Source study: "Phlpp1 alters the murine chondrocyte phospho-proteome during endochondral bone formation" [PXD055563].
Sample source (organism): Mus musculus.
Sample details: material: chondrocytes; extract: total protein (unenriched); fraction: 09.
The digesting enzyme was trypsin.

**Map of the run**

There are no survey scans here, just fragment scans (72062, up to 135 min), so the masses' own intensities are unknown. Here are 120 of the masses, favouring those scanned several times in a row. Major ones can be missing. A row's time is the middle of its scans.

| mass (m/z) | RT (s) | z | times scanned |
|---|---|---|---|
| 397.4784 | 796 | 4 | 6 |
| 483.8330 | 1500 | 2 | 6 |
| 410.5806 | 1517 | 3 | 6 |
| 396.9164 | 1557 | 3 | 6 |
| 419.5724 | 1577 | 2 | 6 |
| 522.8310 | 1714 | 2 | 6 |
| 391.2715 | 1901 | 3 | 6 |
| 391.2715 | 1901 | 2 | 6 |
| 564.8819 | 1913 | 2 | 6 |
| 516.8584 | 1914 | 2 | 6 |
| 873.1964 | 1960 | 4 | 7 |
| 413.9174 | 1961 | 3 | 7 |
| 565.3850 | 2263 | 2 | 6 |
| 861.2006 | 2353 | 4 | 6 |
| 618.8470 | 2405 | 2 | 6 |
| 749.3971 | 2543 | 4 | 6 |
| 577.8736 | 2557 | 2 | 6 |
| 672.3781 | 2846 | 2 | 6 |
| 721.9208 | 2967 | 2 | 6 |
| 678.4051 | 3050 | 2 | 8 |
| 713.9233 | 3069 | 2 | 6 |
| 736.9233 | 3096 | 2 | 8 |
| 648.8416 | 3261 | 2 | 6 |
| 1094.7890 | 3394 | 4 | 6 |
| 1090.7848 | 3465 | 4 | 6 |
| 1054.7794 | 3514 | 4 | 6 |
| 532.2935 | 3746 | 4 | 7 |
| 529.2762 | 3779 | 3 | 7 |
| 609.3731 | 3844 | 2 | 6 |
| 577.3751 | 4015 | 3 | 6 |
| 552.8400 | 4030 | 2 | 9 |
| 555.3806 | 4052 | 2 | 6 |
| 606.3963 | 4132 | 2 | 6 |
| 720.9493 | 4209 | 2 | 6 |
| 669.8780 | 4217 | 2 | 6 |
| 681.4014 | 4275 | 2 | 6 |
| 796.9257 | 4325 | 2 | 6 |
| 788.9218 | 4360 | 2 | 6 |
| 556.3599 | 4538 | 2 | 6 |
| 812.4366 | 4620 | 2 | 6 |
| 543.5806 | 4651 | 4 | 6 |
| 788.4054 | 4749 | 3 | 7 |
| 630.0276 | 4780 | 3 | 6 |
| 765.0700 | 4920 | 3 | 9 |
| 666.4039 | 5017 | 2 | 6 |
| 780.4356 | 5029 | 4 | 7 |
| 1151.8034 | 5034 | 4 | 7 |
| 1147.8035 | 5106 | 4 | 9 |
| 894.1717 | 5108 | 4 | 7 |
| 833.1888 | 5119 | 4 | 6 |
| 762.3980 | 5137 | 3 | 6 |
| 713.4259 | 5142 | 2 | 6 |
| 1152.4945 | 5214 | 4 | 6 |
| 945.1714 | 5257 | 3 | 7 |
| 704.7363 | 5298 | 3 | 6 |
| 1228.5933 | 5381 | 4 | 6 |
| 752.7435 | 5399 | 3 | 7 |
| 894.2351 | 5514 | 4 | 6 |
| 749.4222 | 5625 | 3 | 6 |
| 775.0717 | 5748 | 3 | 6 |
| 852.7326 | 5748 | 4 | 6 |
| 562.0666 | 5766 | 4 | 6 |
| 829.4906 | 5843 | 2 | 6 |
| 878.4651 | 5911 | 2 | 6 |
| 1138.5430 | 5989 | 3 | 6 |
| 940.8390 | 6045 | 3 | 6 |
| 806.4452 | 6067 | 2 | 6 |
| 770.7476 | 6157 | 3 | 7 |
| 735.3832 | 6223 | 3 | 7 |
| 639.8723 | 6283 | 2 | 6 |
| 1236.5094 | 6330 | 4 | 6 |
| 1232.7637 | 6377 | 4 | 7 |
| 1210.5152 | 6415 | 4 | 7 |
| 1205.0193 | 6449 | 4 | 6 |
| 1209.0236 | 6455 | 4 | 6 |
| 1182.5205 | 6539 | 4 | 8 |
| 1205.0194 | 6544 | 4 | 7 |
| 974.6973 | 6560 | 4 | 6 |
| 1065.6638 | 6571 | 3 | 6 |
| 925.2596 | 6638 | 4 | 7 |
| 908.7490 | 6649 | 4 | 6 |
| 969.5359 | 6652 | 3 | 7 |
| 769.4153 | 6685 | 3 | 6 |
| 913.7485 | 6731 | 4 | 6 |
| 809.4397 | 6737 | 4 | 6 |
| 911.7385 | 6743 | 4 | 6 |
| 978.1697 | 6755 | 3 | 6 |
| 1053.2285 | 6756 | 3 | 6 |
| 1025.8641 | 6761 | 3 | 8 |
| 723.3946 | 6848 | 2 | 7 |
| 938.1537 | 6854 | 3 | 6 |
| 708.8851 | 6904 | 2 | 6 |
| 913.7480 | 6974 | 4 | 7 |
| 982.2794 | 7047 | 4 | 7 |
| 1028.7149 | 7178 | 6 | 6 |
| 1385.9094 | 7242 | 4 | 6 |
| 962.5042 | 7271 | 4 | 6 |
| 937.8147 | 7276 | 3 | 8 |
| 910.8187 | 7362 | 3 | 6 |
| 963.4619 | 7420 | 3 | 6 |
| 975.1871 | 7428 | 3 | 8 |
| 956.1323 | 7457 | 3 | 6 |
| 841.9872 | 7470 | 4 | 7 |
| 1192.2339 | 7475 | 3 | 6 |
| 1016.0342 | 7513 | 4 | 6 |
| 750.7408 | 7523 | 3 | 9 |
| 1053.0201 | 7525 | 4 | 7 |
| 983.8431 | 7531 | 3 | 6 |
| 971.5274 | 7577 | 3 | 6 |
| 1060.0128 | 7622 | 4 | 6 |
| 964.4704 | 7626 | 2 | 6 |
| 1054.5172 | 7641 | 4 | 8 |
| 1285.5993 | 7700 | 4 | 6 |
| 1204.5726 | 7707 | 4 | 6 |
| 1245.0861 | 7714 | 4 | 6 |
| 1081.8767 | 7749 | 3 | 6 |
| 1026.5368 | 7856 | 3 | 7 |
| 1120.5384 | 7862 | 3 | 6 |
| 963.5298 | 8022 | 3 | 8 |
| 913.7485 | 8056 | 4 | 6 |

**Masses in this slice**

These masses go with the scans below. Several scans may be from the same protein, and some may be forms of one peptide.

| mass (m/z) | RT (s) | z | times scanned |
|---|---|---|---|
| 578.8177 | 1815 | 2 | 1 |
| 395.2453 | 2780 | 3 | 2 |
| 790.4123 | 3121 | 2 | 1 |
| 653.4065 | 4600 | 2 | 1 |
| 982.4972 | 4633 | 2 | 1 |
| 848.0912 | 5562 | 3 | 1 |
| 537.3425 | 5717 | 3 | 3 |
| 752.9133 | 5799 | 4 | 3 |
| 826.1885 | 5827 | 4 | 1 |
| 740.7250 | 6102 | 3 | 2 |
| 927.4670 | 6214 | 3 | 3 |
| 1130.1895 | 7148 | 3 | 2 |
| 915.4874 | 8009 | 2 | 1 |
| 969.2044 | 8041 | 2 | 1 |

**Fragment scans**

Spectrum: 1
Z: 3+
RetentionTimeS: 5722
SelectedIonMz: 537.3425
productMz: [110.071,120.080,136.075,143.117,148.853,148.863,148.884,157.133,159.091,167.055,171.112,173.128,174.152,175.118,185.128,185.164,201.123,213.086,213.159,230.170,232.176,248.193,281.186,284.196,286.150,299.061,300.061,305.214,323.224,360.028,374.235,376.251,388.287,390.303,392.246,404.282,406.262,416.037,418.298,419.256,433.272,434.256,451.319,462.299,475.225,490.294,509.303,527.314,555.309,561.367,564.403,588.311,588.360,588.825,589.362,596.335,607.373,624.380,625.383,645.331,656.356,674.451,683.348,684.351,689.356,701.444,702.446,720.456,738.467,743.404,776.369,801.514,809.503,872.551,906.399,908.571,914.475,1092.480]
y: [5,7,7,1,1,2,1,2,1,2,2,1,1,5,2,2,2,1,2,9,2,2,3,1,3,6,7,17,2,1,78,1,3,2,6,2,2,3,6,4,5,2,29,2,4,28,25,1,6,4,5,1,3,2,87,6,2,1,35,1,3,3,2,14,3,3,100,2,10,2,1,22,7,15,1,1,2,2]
Peak assignments: 451.319 y1 +K(tmtpro); 625.383 y3 +SS; 738.467 y4 +L; 809.503 y5 +A; 908.571 y6 +V; 419.256 b1 +(tmtpro)-N; 490.294 b2 +A; 589.362 b3 +V; 702.446 b4 +I; 801.514 b5 +V; 872.551 b6 +A; 607.373 y3-H2O; 720.456 y4-H2O; 462.299 a2; 561.367 a3; 674.451 a4; 143.117 AV-CO internal; 157.133 AL-CO internal; 171.112 AV internal; 173.128 LS-CO internal; 185.128 AL internal; 185.164 VI-CO internal; 201.123 LS internal; 213.159 VI internal; 284.196 AVI internal; 305.214 whole tag
Candidate peptides:
* (tmtpro)-NAVIVALSSK(tmtpro)	very strong, 99%

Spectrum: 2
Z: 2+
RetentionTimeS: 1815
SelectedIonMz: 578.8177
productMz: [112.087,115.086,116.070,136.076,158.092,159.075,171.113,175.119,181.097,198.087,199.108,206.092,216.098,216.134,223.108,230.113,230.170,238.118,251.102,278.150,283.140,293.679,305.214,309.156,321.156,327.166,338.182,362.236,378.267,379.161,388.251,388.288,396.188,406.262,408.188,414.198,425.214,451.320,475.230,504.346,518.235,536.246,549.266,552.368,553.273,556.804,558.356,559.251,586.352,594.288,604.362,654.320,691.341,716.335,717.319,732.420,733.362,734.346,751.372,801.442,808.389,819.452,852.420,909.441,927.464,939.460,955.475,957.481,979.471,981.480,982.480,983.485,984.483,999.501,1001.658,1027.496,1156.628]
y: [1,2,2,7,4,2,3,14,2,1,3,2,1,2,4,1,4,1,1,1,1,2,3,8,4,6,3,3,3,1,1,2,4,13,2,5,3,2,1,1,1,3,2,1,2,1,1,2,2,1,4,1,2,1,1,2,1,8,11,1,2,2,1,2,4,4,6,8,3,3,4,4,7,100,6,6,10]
Peak assignments: 175.119 y1 +R; 338.182 y2 +Y; 425.214 y3 +S; 553.273 y4 +Q; 654.320 y5 +T; 751.372 y6 +P; 406.262 b1 +(tmtpro)-T; 604.362 b3 +PT; 732.420 b4 +Q; 819.452 b5 +S; 158.092 y1-NH3; 321.156 y2-NH3; 408.188 y3-NH3; 536.246 y4-NH3; 733.362 y6-H2O; 734.346 y6-NH3; 586.352 b3-H2O; 801.442 b5-H2O; 378.267 a1; 1156.628 prec; 309.156 PTQ-H2O internal; 327.166 PTQ internal; 379.161 QSY internal; 414.198 PTQS internal; 112.087 imm. R-NH3; 136.076 imm. Y; 305.214 whole tag
Candidate peptides:
* (tmtpro)-TPTQSYR	very strong, 99%

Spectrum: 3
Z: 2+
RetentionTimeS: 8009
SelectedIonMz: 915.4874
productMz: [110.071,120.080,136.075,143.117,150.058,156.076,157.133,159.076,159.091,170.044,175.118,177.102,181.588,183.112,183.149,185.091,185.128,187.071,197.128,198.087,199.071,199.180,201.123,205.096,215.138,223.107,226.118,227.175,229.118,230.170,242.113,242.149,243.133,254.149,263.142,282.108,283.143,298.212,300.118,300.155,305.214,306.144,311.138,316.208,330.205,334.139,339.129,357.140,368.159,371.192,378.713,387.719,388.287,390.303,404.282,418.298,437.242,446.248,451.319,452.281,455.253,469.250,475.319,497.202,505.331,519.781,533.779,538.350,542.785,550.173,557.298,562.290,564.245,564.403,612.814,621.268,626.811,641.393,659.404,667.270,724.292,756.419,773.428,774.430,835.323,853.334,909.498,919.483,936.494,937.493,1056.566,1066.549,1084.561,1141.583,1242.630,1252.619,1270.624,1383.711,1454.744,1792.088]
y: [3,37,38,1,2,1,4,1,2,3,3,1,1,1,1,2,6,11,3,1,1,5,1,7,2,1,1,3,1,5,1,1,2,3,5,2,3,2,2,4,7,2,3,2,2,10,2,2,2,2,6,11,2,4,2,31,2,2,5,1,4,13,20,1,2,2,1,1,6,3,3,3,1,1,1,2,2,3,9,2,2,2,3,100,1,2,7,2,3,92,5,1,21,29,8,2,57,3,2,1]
Peak assignments: 150.058 y1 +M; 263.142 y2 +L; 418.298 b1 +(tmtpro)-L; 475.319 b2 +G; 659.404 b4 +PS; 774.430 b5 +D; 937.493 b6 +Y; 1084.561 b7 +F; 1141.583 b8 +G; 1270.624 b9 +E; 1383.711 b10 +I; 1454.744 b11 +A; 641.393 b4-H2O; 756.419 b5-H2O; 919.483 b6-H2O; 1066.549 b7-H2O; 1252.619 b9-H2O; 390.303 a1; 909.498 a6; 1056.566 a7; 1242.630 a9; 157.133 IA-CO internal; 159.076 GE-CO internal; 177.102 FG-CO internal; 185.091 PS internal; 185.128 IA internal; 187.071 GE internal; 199.180 LL-CO internal; 205.096 FG internal; 215.138 EI-CO internal; 227.175 LL internal; 242.113 GPS internal; 243.133 EI internal; 282.108 PSD-H2O internal; 283.143 YF-CO internal; 298.212 IAL internal; 300.118 PSD internal; 300.155 GEI internal; 311.138 YF internal; 334.139 FGE internal; 357.140 GPSD internal; 368.159 YFG internal; 371.192 GEIA internal; 497.202 YFGE internal; 667.270 PSDYFG internal; 120.080 imm. F; 136.075 imm. Y; 305.214 whole tag
Candidate peptides:
* (tmtpro)-LGPSDYFGEIALLM	very strong, 99%

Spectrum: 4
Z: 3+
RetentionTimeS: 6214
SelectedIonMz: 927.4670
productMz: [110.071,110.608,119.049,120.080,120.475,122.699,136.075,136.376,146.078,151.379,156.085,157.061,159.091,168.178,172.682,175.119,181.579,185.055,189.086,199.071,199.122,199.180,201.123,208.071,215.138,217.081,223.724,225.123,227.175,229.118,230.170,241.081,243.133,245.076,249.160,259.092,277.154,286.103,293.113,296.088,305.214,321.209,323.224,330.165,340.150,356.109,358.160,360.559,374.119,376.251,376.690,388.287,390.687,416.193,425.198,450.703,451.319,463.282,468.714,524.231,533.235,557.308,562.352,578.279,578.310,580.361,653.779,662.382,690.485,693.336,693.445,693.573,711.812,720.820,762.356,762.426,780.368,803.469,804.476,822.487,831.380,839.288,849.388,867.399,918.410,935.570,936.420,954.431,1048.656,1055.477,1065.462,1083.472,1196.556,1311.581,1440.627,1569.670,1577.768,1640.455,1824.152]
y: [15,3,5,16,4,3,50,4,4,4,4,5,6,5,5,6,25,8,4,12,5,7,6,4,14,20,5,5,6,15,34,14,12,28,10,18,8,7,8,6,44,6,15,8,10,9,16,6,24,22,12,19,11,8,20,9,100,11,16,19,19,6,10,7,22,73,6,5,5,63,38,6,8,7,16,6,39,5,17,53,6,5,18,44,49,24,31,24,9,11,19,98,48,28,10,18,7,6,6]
Peak assignments: 451.319 y1 +K(tmtpro); 580.361 y2 +E; 693.445 y3 +L; 822.487 y4 +E; 935.570 y5 +I; 1048.656 y6 +L; 376.251 b1 +(tmtpro)-A; 463.282 b2 +S; 578.310 b3 +D; 693.336 b4 +D; 780.368 b5 +S; 867.399 b6 +S; 954.431 b7 +S; 1083.472 b8 +E; 1196.556 b9 +L; 1311.581 b10 +D; 1440.627 b11 +E; 1569.670 b12 +E; 562.352 y2-H2O; 804.476 y4-H2O; 762.356 b5-H2O; 849.388 b6-H2O; 936.420 b7-H2O; 1065.462 b8-H2O; 1055.477 a8; 189.086 SE-CO internal; 199.071 SE-H2O internal; 199.180 LI-CO internal; 201.123 LD-CO internal; 215.138 EL-CO internal; 217.081 SE internal; 225.123 EL-H2O internal; 227.175 LI internal; 229.118 LD internal; 241.081 EE-H2O internal; 243.133 EL internal; 245.076 DE internal; 249.160 YL-CO internal; 259.092 EE internal; 277.154 YL internal; 293.113 EY internal; 330.165 SEL internal; 340.150 ELD-H2O internal; 356.109 DEE-H2O internal; 358.160 ELD internal; 374.119 DEE internal; 136.075 imm. Y; 305.214 whole tag
Candidate peptides:
* (tmtpro)-ASDDSSSELDEEYLIELEK(tmtpro)	very strong, 99%

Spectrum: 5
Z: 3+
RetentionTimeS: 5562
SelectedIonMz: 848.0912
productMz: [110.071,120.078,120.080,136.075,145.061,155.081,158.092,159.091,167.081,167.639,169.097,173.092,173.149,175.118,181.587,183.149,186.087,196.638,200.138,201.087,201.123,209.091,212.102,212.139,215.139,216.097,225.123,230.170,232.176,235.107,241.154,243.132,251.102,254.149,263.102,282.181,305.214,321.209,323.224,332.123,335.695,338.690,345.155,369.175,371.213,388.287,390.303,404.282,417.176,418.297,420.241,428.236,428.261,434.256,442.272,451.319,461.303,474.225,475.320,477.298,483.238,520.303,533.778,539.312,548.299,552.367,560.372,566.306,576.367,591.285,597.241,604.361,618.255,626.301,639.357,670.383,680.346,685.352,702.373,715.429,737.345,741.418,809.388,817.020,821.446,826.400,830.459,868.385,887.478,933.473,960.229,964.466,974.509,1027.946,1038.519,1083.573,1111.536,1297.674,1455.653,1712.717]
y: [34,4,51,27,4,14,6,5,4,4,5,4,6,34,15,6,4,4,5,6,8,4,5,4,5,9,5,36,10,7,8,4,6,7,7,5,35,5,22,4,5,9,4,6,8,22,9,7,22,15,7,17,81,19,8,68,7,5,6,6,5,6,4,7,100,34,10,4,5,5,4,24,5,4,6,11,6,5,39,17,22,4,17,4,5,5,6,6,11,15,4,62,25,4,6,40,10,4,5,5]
Peak assignments: 451.319 y1 +K(tmtpro); 552.367 y2 +T; 715.429 y3 +Y; 830.459 y4 +N(deam); 887.478 y5 +G; 974.509 y6 +S; 434.256 b1 +(tmtpro)-E; 548.299 b2 +N; 702.373 b4 +PG; 964.466 b6 +FD; 1111.536 b7 +F; 685.352 b4-NH3; 520.303 a2; 216.097 SGA internal; 417.176 PGFD internal; 120.080 imm. F; 136.075 imm. Y; 305.214 whole tag
Candidate peptides:
* (tmtpro)-ENPGFDFSGAEISGN(deam)YTK(tmtpro)	very strong, 99%

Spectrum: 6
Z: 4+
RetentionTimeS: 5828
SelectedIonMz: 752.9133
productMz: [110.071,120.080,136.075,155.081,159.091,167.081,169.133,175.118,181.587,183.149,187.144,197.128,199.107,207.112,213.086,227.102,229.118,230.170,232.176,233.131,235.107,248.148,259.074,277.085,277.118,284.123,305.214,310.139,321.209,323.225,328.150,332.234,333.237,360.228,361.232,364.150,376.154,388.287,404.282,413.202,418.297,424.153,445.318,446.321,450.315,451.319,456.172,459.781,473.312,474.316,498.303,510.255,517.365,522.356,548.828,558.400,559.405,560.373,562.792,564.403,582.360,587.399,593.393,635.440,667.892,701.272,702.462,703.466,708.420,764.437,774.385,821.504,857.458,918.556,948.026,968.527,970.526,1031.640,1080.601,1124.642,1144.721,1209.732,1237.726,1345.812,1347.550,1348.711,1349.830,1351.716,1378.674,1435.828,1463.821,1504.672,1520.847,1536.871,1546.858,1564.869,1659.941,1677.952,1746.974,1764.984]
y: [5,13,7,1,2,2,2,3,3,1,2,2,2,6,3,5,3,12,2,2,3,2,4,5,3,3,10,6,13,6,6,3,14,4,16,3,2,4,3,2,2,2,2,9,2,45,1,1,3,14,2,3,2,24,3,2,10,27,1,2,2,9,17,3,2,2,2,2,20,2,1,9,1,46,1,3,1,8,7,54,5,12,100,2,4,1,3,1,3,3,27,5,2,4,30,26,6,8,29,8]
Peak assignments: 451.319 y1 +K(tmtpro); 522.356 y2 +A; 593.393 y3 +A; 708.420 y4 +D; 821.504 y5 +L; 498.303 b3(2+) +(tmtpro)-K(tmtpro)EE; 1124.642 b4 +E; 1237.726 b5 +I; 667.892 b6(2+) +P; 1463.821 b7 +E; 1564.869 b8 +T; 1677.952 b9 +I; 1764.984 b10 +S; 1546.858 b8-H2O; 1659.941 b9-H2O; 1746.974 b10-H2O; 1209.732 a5; 1435.828 a7; 1536.871 a8; 199.107 PE-CO internal; 207.112 SF-CO internal; 227.102 PE internal; 229.118 LD internal; 235.107 SF internal; 259.074 EM(ox)-H2O internal; 277.085 EM(ox) internal; 277.118 FE internal; 310.139 PET-H2O internal; 328.150 PET internal; 364.150 SFE internal; 376.154 M(ox)LD internal; 424.153 FEM(ox) internal; 120.080 imm. F; 305.214 whole tag
Candidate peptides:
* (tmtpro)-K(tmtpro)EEEIPETISFEM(ox)LDAAK(tmtpro)	very strong, 99%

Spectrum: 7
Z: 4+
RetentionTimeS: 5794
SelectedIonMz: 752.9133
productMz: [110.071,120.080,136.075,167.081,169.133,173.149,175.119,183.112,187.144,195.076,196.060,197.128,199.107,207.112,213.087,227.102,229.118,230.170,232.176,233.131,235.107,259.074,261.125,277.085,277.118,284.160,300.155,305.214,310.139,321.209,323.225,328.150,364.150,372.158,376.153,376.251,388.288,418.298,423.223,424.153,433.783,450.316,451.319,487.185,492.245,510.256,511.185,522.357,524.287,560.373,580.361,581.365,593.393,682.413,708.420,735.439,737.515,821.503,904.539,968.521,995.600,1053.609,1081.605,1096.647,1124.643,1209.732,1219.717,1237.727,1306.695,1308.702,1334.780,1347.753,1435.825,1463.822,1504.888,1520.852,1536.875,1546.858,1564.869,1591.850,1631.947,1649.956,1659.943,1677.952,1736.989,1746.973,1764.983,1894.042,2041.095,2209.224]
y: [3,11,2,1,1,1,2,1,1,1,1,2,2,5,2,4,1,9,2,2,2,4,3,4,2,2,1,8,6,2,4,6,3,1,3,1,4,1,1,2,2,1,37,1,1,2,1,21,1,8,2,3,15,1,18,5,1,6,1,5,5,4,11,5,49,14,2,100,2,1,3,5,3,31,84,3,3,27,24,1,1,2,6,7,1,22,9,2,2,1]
Same precursor as scan 6. Recurring here: that scan's b8, b9, b10, y1, y2, y3, y4 and y5.
Peak assignments: 451.319 y1 +K(tmtpro); 522.357 y2 +A; 593.393 y3 +A; 708.420 y4 +D; 821.503 y5 +L; 737.515 b1 +(tmtpro)-K(tmtpro); 433.783 b2(2+) +E; 995.600 b3 +E; 1124.643 b4 +E; 1237.727 b5 +I; 1334.780 b6 +P; 1463.822 b7 +E; 1564.869 b8 +T; 1677.952 b9 +I; 1764.983 b10 +S; 2041.095 b12 +FE; 904.539 y6-CH4SO; 1219.717 b5-H2O; 1546.858 b8-H2O; 1659.943 b9-H2O; 1746.973 b10-H2O; 1894.042 b11-H2O; 1096.647 a4; 1209.732 a5; 1435.825 a7; 1536.875 a8; 1649.956 a9; 1736.989 a10; 199.107 PE-CO internal; 207.112 SF-CO internal; 227.102 PE internal; 229.118 LD internal; 233.131 M(ox)L-CO internal; 235.107 SF internal; 259.074 EM(ox)-H2O internal; 261.125 M(ox)L internal; 277.085 EM(ox) internal; 277.118 FE internal; 300.155 LDA internal; 310.139 PET-H2O internal; 328.150 PET internal; 364.150 SFE internal; 376.153 M(ox)LD internal; 424.153 FEM(ox) internal; 511.185 SFEM(ox) internal; 120.080 imm. F; 305.214 whole tag
Candidate peptides:
* (tmtpro)-K(tmtpro)EEEIPETISFEM(ox)LDAAK(tmtpro)	very strong, 99%

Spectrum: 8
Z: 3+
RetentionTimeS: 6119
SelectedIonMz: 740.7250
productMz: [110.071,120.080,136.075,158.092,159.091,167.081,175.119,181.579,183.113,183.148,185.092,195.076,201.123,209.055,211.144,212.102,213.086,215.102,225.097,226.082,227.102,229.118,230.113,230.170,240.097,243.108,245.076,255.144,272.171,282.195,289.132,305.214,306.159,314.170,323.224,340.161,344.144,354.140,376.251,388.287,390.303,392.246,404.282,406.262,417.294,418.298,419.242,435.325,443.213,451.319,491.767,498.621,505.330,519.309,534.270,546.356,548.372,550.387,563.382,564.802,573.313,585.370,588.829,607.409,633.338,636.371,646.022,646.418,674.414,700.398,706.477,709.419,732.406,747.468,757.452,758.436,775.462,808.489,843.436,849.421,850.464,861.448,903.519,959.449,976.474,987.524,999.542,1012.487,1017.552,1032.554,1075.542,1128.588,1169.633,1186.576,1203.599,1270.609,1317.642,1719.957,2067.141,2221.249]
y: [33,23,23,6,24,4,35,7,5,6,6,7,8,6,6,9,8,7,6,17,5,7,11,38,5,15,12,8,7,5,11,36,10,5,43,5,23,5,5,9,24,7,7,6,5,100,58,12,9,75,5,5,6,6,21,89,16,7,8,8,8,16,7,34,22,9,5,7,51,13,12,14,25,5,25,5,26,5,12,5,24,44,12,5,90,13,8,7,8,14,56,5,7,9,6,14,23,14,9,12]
Peak assignments: 175.119 y1 +R; 306.159 y2 +M; 419.242 y3 +I; 534.270 y4 +D; 633.338 y5 +V; 732.406 y6 +V; 861.448 y7 +E; 976.474 y8 +D; 1075.542 y9 +V; 1203.599 y10 +Q; 1317.642 y11 +N; 418.298 b1 +(tmtpro)-L; 546.356 b2 +Q; 674.414 b3 +Q; 775.462 b4 +T; 903.519 b5 +Q; 158.092 y1-NH3; 289.132 y2-NH3; 843.436 y7-H2O; 959.449 y8-NH3; 1186.576 y10-NH3; 757.452 b4-H2O; 758.436 b4-NH3; 999.542 b6-H2O; 1128.588 b7-NH3; 390.303 a1; 646.418 a3; 747.468 a4; 201.123 EV-CO internal; 212.102 QT-H2O internal; 215.102 VD internal; 229.118 EV internal; 230.113 QT internal; 243.108 QN internal; 245.076 DE internal; 314.170 VVD internal; 344.144 VDE internal; 443.213 VDEV internal; 305.214 whole tag
Candidate peptides:
* (tmtpro)-LQQTQNQVDEVVDIMR	very strong, 99%

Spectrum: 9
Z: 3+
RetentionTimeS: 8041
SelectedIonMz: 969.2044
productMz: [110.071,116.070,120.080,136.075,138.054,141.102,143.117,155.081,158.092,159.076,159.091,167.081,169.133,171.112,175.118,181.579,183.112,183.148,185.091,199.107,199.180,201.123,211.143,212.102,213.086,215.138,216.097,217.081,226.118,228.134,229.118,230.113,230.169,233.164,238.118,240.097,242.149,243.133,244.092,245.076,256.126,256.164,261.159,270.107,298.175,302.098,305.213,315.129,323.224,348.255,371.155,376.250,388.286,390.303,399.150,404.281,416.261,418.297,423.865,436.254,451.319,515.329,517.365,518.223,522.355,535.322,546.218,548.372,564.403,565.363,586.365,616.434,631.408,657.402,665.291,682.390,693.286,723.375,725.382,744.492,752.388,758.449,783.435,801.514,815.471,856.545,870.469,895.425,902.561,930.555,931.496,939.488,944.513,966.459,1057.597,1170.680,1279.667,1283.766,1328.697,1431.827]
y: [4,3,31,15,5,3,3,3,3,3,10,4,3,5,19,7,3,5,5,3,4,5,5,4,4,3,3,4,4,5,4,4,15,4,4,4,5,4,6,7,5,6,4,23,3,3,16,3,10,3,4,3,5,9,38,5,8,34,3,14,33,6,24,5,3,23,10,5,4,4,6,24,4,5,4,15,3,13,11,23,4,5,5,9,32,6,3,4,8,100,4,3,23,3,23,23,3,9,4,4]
Peak assignments: 175.118 y1 +R; 416.261 y3 +LQ; 515.329 y4 +V; 586.365 y5 +A; 657.402 y6 +A; 758.449 y7 +T; 815.471 y8 +G; 944.513 y9 +E; 1057.597 y10 +L; 1170.680 y11 +I; 1283.766 y12 +I; 418.297 b1 +(tmtpro)-I; 517.365 b2 +V; 616.434 b3 +V; 744.492 b4 +Q; 801.514 b5 +G; 930.555 b6 +E; 1328.697 b10; 158.092 y1-NH3; 390.303 a1; 902.561 a6; 143.117 AV-CO internal; 155.081 PG internal; 159.076 GT internal; 171.112 AV internal; 212.102 GTA-H2O internal; 215.138 LE-CO internal; 217.081 DE-CO internal; 228.134 VQ internal; 230.113 GTA internal; 233.164 FI-CO internal; 242.149 LQ internal; 243.133 LE internal; 245.076 DE internal; 261.159 FI internal; 270.107 PGD internal; 302.098 GDE internal; 315.129 QGE internal; 399.150 EPGD internal; 546.218 PGDEF internal; 693.286 PGDEFF internal; 120.080 imm. F; 305.213 whole tag
Candidate peptides:
* (tmtpro)-IVVQGEPGDEFFIILEGTAAVLQR	very strong, 99%

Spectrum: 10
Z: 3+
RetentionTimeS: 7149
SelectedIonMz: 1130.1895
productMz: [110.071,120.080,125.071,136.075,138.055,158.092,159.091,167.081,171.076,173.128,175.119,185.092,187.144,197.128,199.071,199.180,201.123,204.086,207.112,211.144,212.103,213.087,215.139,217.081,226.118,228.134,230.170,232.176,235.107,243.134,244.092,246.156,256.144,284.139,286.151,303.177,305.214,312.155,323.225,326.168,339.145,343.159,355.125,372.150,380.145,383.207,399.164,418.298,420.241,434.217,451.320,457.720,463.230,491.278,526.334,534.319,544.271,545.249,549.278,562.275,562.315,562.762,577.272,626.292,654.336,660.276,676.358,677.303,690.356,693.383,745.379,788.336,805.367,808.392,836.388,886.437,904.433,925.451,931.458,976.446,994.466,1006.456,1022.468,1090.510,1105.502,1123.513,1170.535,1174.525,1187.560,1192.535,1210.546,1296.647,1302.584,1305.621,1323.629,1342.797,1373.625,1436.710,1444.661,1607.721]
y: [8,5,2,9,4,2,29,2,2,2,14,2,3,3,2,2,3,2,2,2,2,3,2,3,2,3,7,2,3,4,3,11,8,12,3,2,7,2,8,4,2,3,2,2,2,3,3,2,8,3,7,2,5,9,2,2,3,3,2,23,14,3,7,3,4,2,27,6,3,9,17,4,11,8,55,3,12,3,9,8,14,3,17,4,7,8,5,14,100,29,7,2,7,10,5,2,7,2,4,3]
Peak assignments: 175.119 y1 +R; 303.177 y2 +Q; 434.217 y3 +M; 562.275 y4 +Q; 677.303 y5 +D; 805.367 y6 +Q; 904.433 y7 +V; 1090.510 y8 +W; 1187.560 y9 +P; 1302.584 y10 +D; 1373.625 y11 +A; 1444.661 y12 +A; 1607.721 y13 +Y; 420.241 b1 +(tmtpro)-D; 491.278 b2 +A; 562.315 b3 +A; 676.358 b4 +N; 836.388 b5 +C(cam); 1022.468 b6 +W; 1123.513 b7 +T; 1210.546 b8 +S; 1323.629 b9 +L; 1436.710 b10 +L; 158.092 y1-NH3; 286.151 y2-NH3; 545.249 y4-NH3; 660.276 y5-NH3; 788.336 y6-NH3; 1170.535 y9-NH3; 1105.502 b7-H2O; 1192.535 b8-H2O; 1305.621 b9-H2O; 534.319 a3; 808.392 a5; 994.466 a6; 173.128 SL-CO internal; 185.092 DP-CO internal; 199.071 ES-H2O internal; 201.123 SL internal; 207.112 YA-CO internal; 213.087 DP internal; 215.139 LE-CO internal; 217.081 ES internal; 228.134 VQ internal; 235.107 YA internal; 243.134 LE internal; 244.092 QD internal; 256.144 PW-CO internal; 284.139 PW internal; 343.159 VQD internal; 372.150 QDQ internal; 380.145 SEY internal; 383.207 PWV internal; 399.164 DPW internal; 626.292 PWVQD internal; 136.075 imm. Y; 159.091 imm. W; 305.214 whole tag
Candidate peptides:
* (tmtpro)-DAANC(cam)WTSLLESEYAADPWVQDQMQR	very strong, 99%

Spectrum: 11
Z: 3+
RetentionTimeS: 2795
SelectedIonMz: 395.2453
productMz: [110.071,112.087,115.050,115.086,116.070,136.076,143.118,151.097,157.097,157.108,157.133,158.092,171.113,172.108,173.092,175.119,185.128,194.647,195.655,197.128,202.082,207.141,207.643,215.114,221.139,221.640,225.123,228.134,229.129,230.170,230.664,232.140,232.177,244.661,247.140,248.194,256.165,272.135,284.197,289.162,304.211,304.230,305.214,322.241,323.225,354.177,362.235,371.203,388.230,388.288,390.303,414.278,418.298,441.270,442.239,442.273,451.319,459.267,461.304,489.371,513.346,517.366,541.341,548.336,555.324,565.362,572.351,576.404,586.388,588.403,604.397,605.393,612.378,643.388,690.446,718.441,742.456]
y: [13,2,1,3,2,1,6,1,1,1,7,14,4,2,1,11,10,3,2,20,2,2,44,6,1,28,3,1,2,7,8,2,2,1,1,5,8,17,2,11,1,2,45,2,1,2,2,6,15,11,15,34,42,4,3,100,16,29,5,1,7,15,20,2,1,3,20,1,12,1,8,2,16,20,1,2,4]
Peak assignments: 175.119 y1 +R; 232.140 y2 +G; 289.162 y3 +G; 388.230 y4 +V; 459.267 y5 +A; 572.351 y6 +L; 643.388 y7 +A; 742.456 y8 +V; 442.273 b1 +(tmtpro)-H; 221.640 b1(2+); 541.341 b2 +V; 612.378 b3 +A; 157.108 y1-H2O; 158.092 y1-NH3; 215.114 y2-NH3; 272.135 y3-NH3; 371.203 y4-NH3; 442.239 y5-NH3; 555.324 y6-NH3; 414.278 a1; 513.346 a2; 115.050 GG internal; 143.118 VA-CO internal; 157.097 VG internal; 157.133 AL-CO internal; 171.113 VA internal; 185.128 AL internal; 228.134 AVG internal; 256.165 ALA internal; 284.197 VAL internal; 110.071 imm. H; 112.087 imm. R-NH3; 305.214 whole tag
Candidate peptides:
* (tmtpro)-HVALAVGGR	very strong, 99%

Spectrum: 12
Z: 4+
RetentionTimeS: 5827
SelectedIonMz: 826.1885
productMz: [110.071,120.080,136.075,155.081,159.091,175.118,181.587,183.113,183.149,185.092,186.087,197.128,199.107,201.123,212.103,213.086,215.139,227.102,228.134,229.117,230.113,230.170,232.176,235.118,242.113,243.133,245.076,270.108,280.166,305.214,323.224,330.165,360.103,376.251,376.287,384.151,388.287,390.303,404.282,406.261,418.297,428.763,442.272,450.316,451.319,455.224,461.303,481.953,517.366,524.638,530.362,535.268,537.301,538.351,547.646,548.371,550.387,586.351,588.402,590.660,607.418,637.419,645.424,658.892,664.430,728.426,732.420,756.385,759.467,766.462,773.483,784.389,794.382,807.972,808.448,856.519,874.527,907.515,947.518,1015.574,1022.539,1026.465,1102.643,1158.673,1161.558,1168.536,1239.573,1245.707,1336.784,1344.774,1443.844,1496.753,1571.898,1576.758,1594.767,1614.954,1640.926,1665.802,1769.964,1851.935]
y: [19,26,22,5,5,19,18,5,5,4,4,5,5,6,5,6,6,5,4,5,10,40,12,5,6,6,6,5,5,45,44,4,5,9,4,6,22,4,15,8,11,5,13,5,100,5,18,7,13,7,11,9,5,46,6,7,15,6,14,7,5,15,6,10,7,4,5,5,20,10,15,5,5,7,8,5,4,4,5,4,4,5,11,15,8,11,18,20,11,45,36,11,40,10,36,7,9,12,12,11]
Peak assignments: none
Candidate peptides: none found

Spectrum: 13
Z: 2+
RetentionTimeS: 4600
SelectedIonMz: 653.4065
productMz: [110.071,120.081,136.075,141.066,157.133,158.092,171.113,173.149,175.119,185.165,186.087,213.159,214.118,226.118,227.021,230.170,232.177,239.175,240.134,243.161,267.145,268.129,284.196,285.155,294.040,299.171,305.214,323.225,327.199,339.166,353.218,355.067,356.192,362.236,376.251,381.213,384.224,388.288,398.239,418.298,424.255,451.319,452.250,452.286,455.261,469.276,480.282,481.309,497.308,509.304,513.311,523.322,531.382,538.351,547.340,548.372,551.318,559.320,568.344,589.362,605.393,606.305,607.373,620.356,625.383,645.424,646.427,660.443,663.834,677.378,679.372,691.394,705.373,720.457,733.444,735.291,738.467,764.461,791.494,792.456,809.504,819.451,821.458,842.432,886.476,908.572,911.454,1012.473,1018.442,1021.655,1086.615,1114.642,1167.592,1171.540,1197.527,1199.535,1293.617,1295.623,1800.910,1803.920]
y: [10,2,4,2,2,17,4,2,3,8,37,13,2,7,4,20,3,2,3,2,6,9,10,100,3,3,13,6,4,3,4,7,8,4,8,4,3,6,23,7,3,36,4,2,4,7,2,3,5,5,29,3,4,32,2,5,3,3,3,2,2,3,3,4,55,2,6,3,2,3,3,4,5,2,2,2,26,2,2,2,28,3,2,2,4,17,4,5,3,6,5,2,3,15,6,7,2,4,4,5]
Against scan 1, the neutral mass is about 304.21 Da lighter. Recurring here: that scan's y1, y3, y4, y5 and y6. Moved by the same mass: scan 1's b2 to 186.087, b3 to 285.155, b4 to 398.239, b5 to 497.308, b6 to 568.344.
Peak assignments: 451.319 y1 +K(tmtpro); 538.351 y2 +S; 625.383 y3 +S; 738.467 y4 +L; 809.504 y5 +A; 908.572 y6 +V; 1021.655 y7 +I; 186.087 b2 +NA; 285.155 b3 +V; 398.239 b4 +I; 497.308 b5 +V; 568.344 b6 +A; 607.373 y3-H2O; 720.457 y4-H2O; 791.494 y5-H2O; 267.145 b3-H2O; 268.129 b3-NH3; 381.213 b4-NH3; 480.282 b5-NH3; 551.318 b6-NH3; 158.092 a2; 171.113 AV internal; 185.165 VI-CO internal; 213.159 VI internal; 284.196 AVI internal; 305.214 whole tag
Candidate peptides:
* NAVIVALSSK(tmtpro)	very strong, 99%

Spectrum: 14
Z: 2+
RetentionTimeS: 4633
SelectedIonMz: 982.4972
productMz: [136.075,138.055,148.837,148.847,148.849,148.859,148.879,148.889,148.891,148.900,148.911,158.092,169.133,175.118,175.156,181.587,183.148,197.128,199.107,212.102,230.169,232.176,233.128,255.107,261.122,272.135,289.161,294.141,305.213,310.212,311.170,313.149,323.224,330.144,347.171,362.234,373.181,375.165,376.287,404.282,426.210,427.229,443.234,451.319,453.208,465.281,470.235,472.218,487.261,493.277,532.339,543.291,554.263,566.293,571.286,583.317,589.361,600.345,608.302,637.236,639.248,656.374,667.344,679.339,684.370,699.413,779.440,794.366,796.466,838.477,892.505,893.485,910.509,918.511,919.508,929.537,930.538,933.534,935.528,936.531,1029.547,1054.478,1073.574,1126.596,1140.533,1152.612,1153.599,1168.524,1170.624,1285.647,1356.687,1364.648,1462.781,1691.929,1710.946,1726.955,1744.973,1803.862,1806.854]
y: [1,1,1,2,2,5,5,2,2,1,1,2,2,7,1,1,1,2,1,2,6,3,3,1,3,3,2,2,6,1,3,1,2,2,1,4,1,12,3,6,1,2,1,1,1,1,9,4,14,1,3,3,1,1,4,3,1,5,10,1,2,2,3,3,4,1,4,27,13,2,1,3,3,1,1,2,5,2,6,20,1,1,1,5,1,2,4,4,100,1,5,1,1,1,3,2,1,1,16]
Peak assignments: 175.118 y1 +R; 289.161 y2 +N; 487.261 y4 +PT; 600.345 y5 +L; 699.413 y6 +V; 796.466 y7 +P; 910.509 y8 +N; 1073.574 y9 +Y; 1170.624 y10 +P; 1285.647 y11 +D; 1356.687 y12 +A; 362.234 b1 +(tmtpro)-G; 493.277 b2 +M; 608.302 b3 +D; 679.339 b4 +A; 794.366 b5 +D; 1054.478 b7 +PY; 1168.524 b8 +N; 1364.648 b10 +PV; 158.092 y1-NH3; 272.135 y2-NH3; 373.181 y3-NH3; 470.235 y4-NH3; 583.317 y5-NH3; 779.440 y7-NH3; 892.505 y8-H2O; 893.485 y8-NH3; 1152.612 y10-H2O; 1153.599 y10-NH3; 465.281 a2; 1140.533 a8; 169.133 PV-CO internal; 197.128 PV internal; 199.107 PT internal; 212.102 NP internal; 233.128 PY-CO internal; 261.122 PY internal; 310.212 PVL internal; 311.170 NPV internal; 313.149 PTN internal; 375.165 PYN internal; 472.218 PYNP internal; 571.286 PYNPV internal; 684.370 PYNPVL internal; 136.075 imm. Y; 305.213 whole tag
Candidate peptides:
* (tmtpro)-GMDADPYNPVLPTNR	very strong, 99%

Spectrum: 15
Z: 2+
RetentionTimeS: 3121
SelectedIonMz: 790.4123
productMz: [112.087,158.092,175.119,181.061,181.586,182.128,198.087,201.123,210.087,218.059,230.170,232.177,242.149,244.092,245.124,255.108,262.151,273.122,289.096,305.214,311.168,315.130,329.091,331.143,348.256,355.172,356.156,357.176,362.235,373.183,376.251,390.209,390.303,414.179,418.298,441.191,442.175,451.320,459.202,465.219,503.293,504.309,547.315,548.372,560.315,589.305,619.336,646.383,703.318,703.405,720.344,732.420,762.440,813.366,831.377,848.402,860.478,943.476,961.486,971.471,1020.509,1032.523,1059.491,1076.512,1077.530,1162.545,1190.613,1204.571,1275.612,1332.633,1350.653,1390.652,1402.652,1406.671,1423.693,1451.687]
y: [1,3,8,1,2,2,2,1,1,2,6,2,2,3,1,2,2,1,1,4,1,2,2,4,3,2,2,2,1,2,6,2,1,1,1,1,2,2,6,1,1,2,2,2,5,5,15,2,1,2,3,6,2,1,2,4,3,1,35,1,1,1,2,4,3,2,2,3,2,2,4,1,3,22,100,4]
Peak assignments: 175.119 y1 +R; 262.151 y2 +S; 390.209 y3 +Q; 503.293 y4 +L; 560.315 y5 +G; 720.344 y6 +C(cam); 848.402 y7 +Q; 961.486 y8 +I; 1076.512 y9 +D; 1204.571 y10 +Q; 376.251 b1 +(tmtpro)-A; 504.309 b2 +Q; 619.336 b3 +D; 732.420 b4 +I; 860.478 b5 +Q; 1020.509 b6 +C(cam); 1077.530 b7 +G; 1190.613 b8 +L; 158.092 y1-NH3; 245.124 y2-NH3; 373.183 y3-NH3; 703.318 y6-NH3; 831.377 y7-NH3; 943.476 y8-H2O; 1059.491 y9-NH3; 348.256 a1; 331.143 C(cam)GL internal; 357.176 QDI internal; 459.202 IQC(cam)G internal; 112.087 imm. R-NH3; 305.214 whole tag
Candidate peptides:
* (tmtpro)-AQDIQC(cam)GLQSR	very strong, 99%

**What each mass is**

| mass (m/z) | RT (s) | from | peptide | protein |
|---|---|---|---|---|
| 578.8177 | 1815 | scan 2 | (tmtpro)-TPTQSYR | Fam162a |
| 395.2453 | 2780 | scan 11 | (tmtpro)-HVALAVGGR | Nudcd2 |
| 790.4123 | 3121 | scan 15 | (tmtpro)-AQDIQC(cam)GLQSR | Nudcd2 |
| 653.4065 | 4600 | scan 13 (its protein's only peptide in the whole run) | NAVIVALSSK(tmtpro) | Ube2k (rests on one peptide) |
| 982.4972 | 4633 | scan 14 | (tmtpro)-GMDADPYNPVLPTNR | Rpap3 |
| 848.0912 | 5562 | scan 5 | (tmtpro)-ENPGFDFSGAEISGN(deam)YTK(tmtpro) | Nudcd2 |
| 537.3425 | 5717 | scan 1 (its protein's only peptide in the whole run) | (tmtpro)-NAVIVALSSK(tmtpro) | Ube2k (rests on one peptide) |
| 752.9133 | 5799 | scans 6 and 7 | (tmtpro)-K(tmtpro)EEEIPETISFEM(ox)LDAAK(tmtpro) | Fam162a |
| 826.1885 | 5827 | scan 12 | no label | - |
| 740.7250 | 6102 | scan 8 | (tmtpro)-LQQTQNQVDEVVDIMR | Vamp3 |
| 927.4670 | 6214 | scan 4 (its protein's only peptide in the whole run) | (tmtpro)-ASDDSSSELDEEYLIELEK(tmtpro) | Ttc1 (rests on one peptide) |
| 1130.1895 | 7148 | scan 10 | (tmtpro)-DAANC(cam)WTSLLESEYAADPWVQDQMQR | Nudcd2 |
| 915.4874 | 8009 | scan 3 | (tmtpro)-LGPSDYFGEIALLM | Prkar1a |
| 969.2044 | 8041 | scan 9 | (tmtpro)-IVVQGEPGDEFFIILEGTAAVLQR | Prkar1a |

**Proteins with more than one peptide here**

- Scans 2, 6 and 7: 2 peptides of Protein FAM162A (Fam162a, Q9D6U8). These scans cover residues 50-56 and 80-97 of its 155 residues.
- Scans 3 and 9: 2 peptides of cAMP-dependent protein kinase type I-alpha regulatory subunit (Prkar1a, Q9DBC7). These scans cover residues 282-305 and 318-331 of its 381 residues.
- Scans 5, 10, 11 and 15: 4 peptides of NudC domain-containing protein 2 (Nudcd2, Q9CQ48). These scans cover residues 40-59, 95-120 and 130-147 of its 157 residues.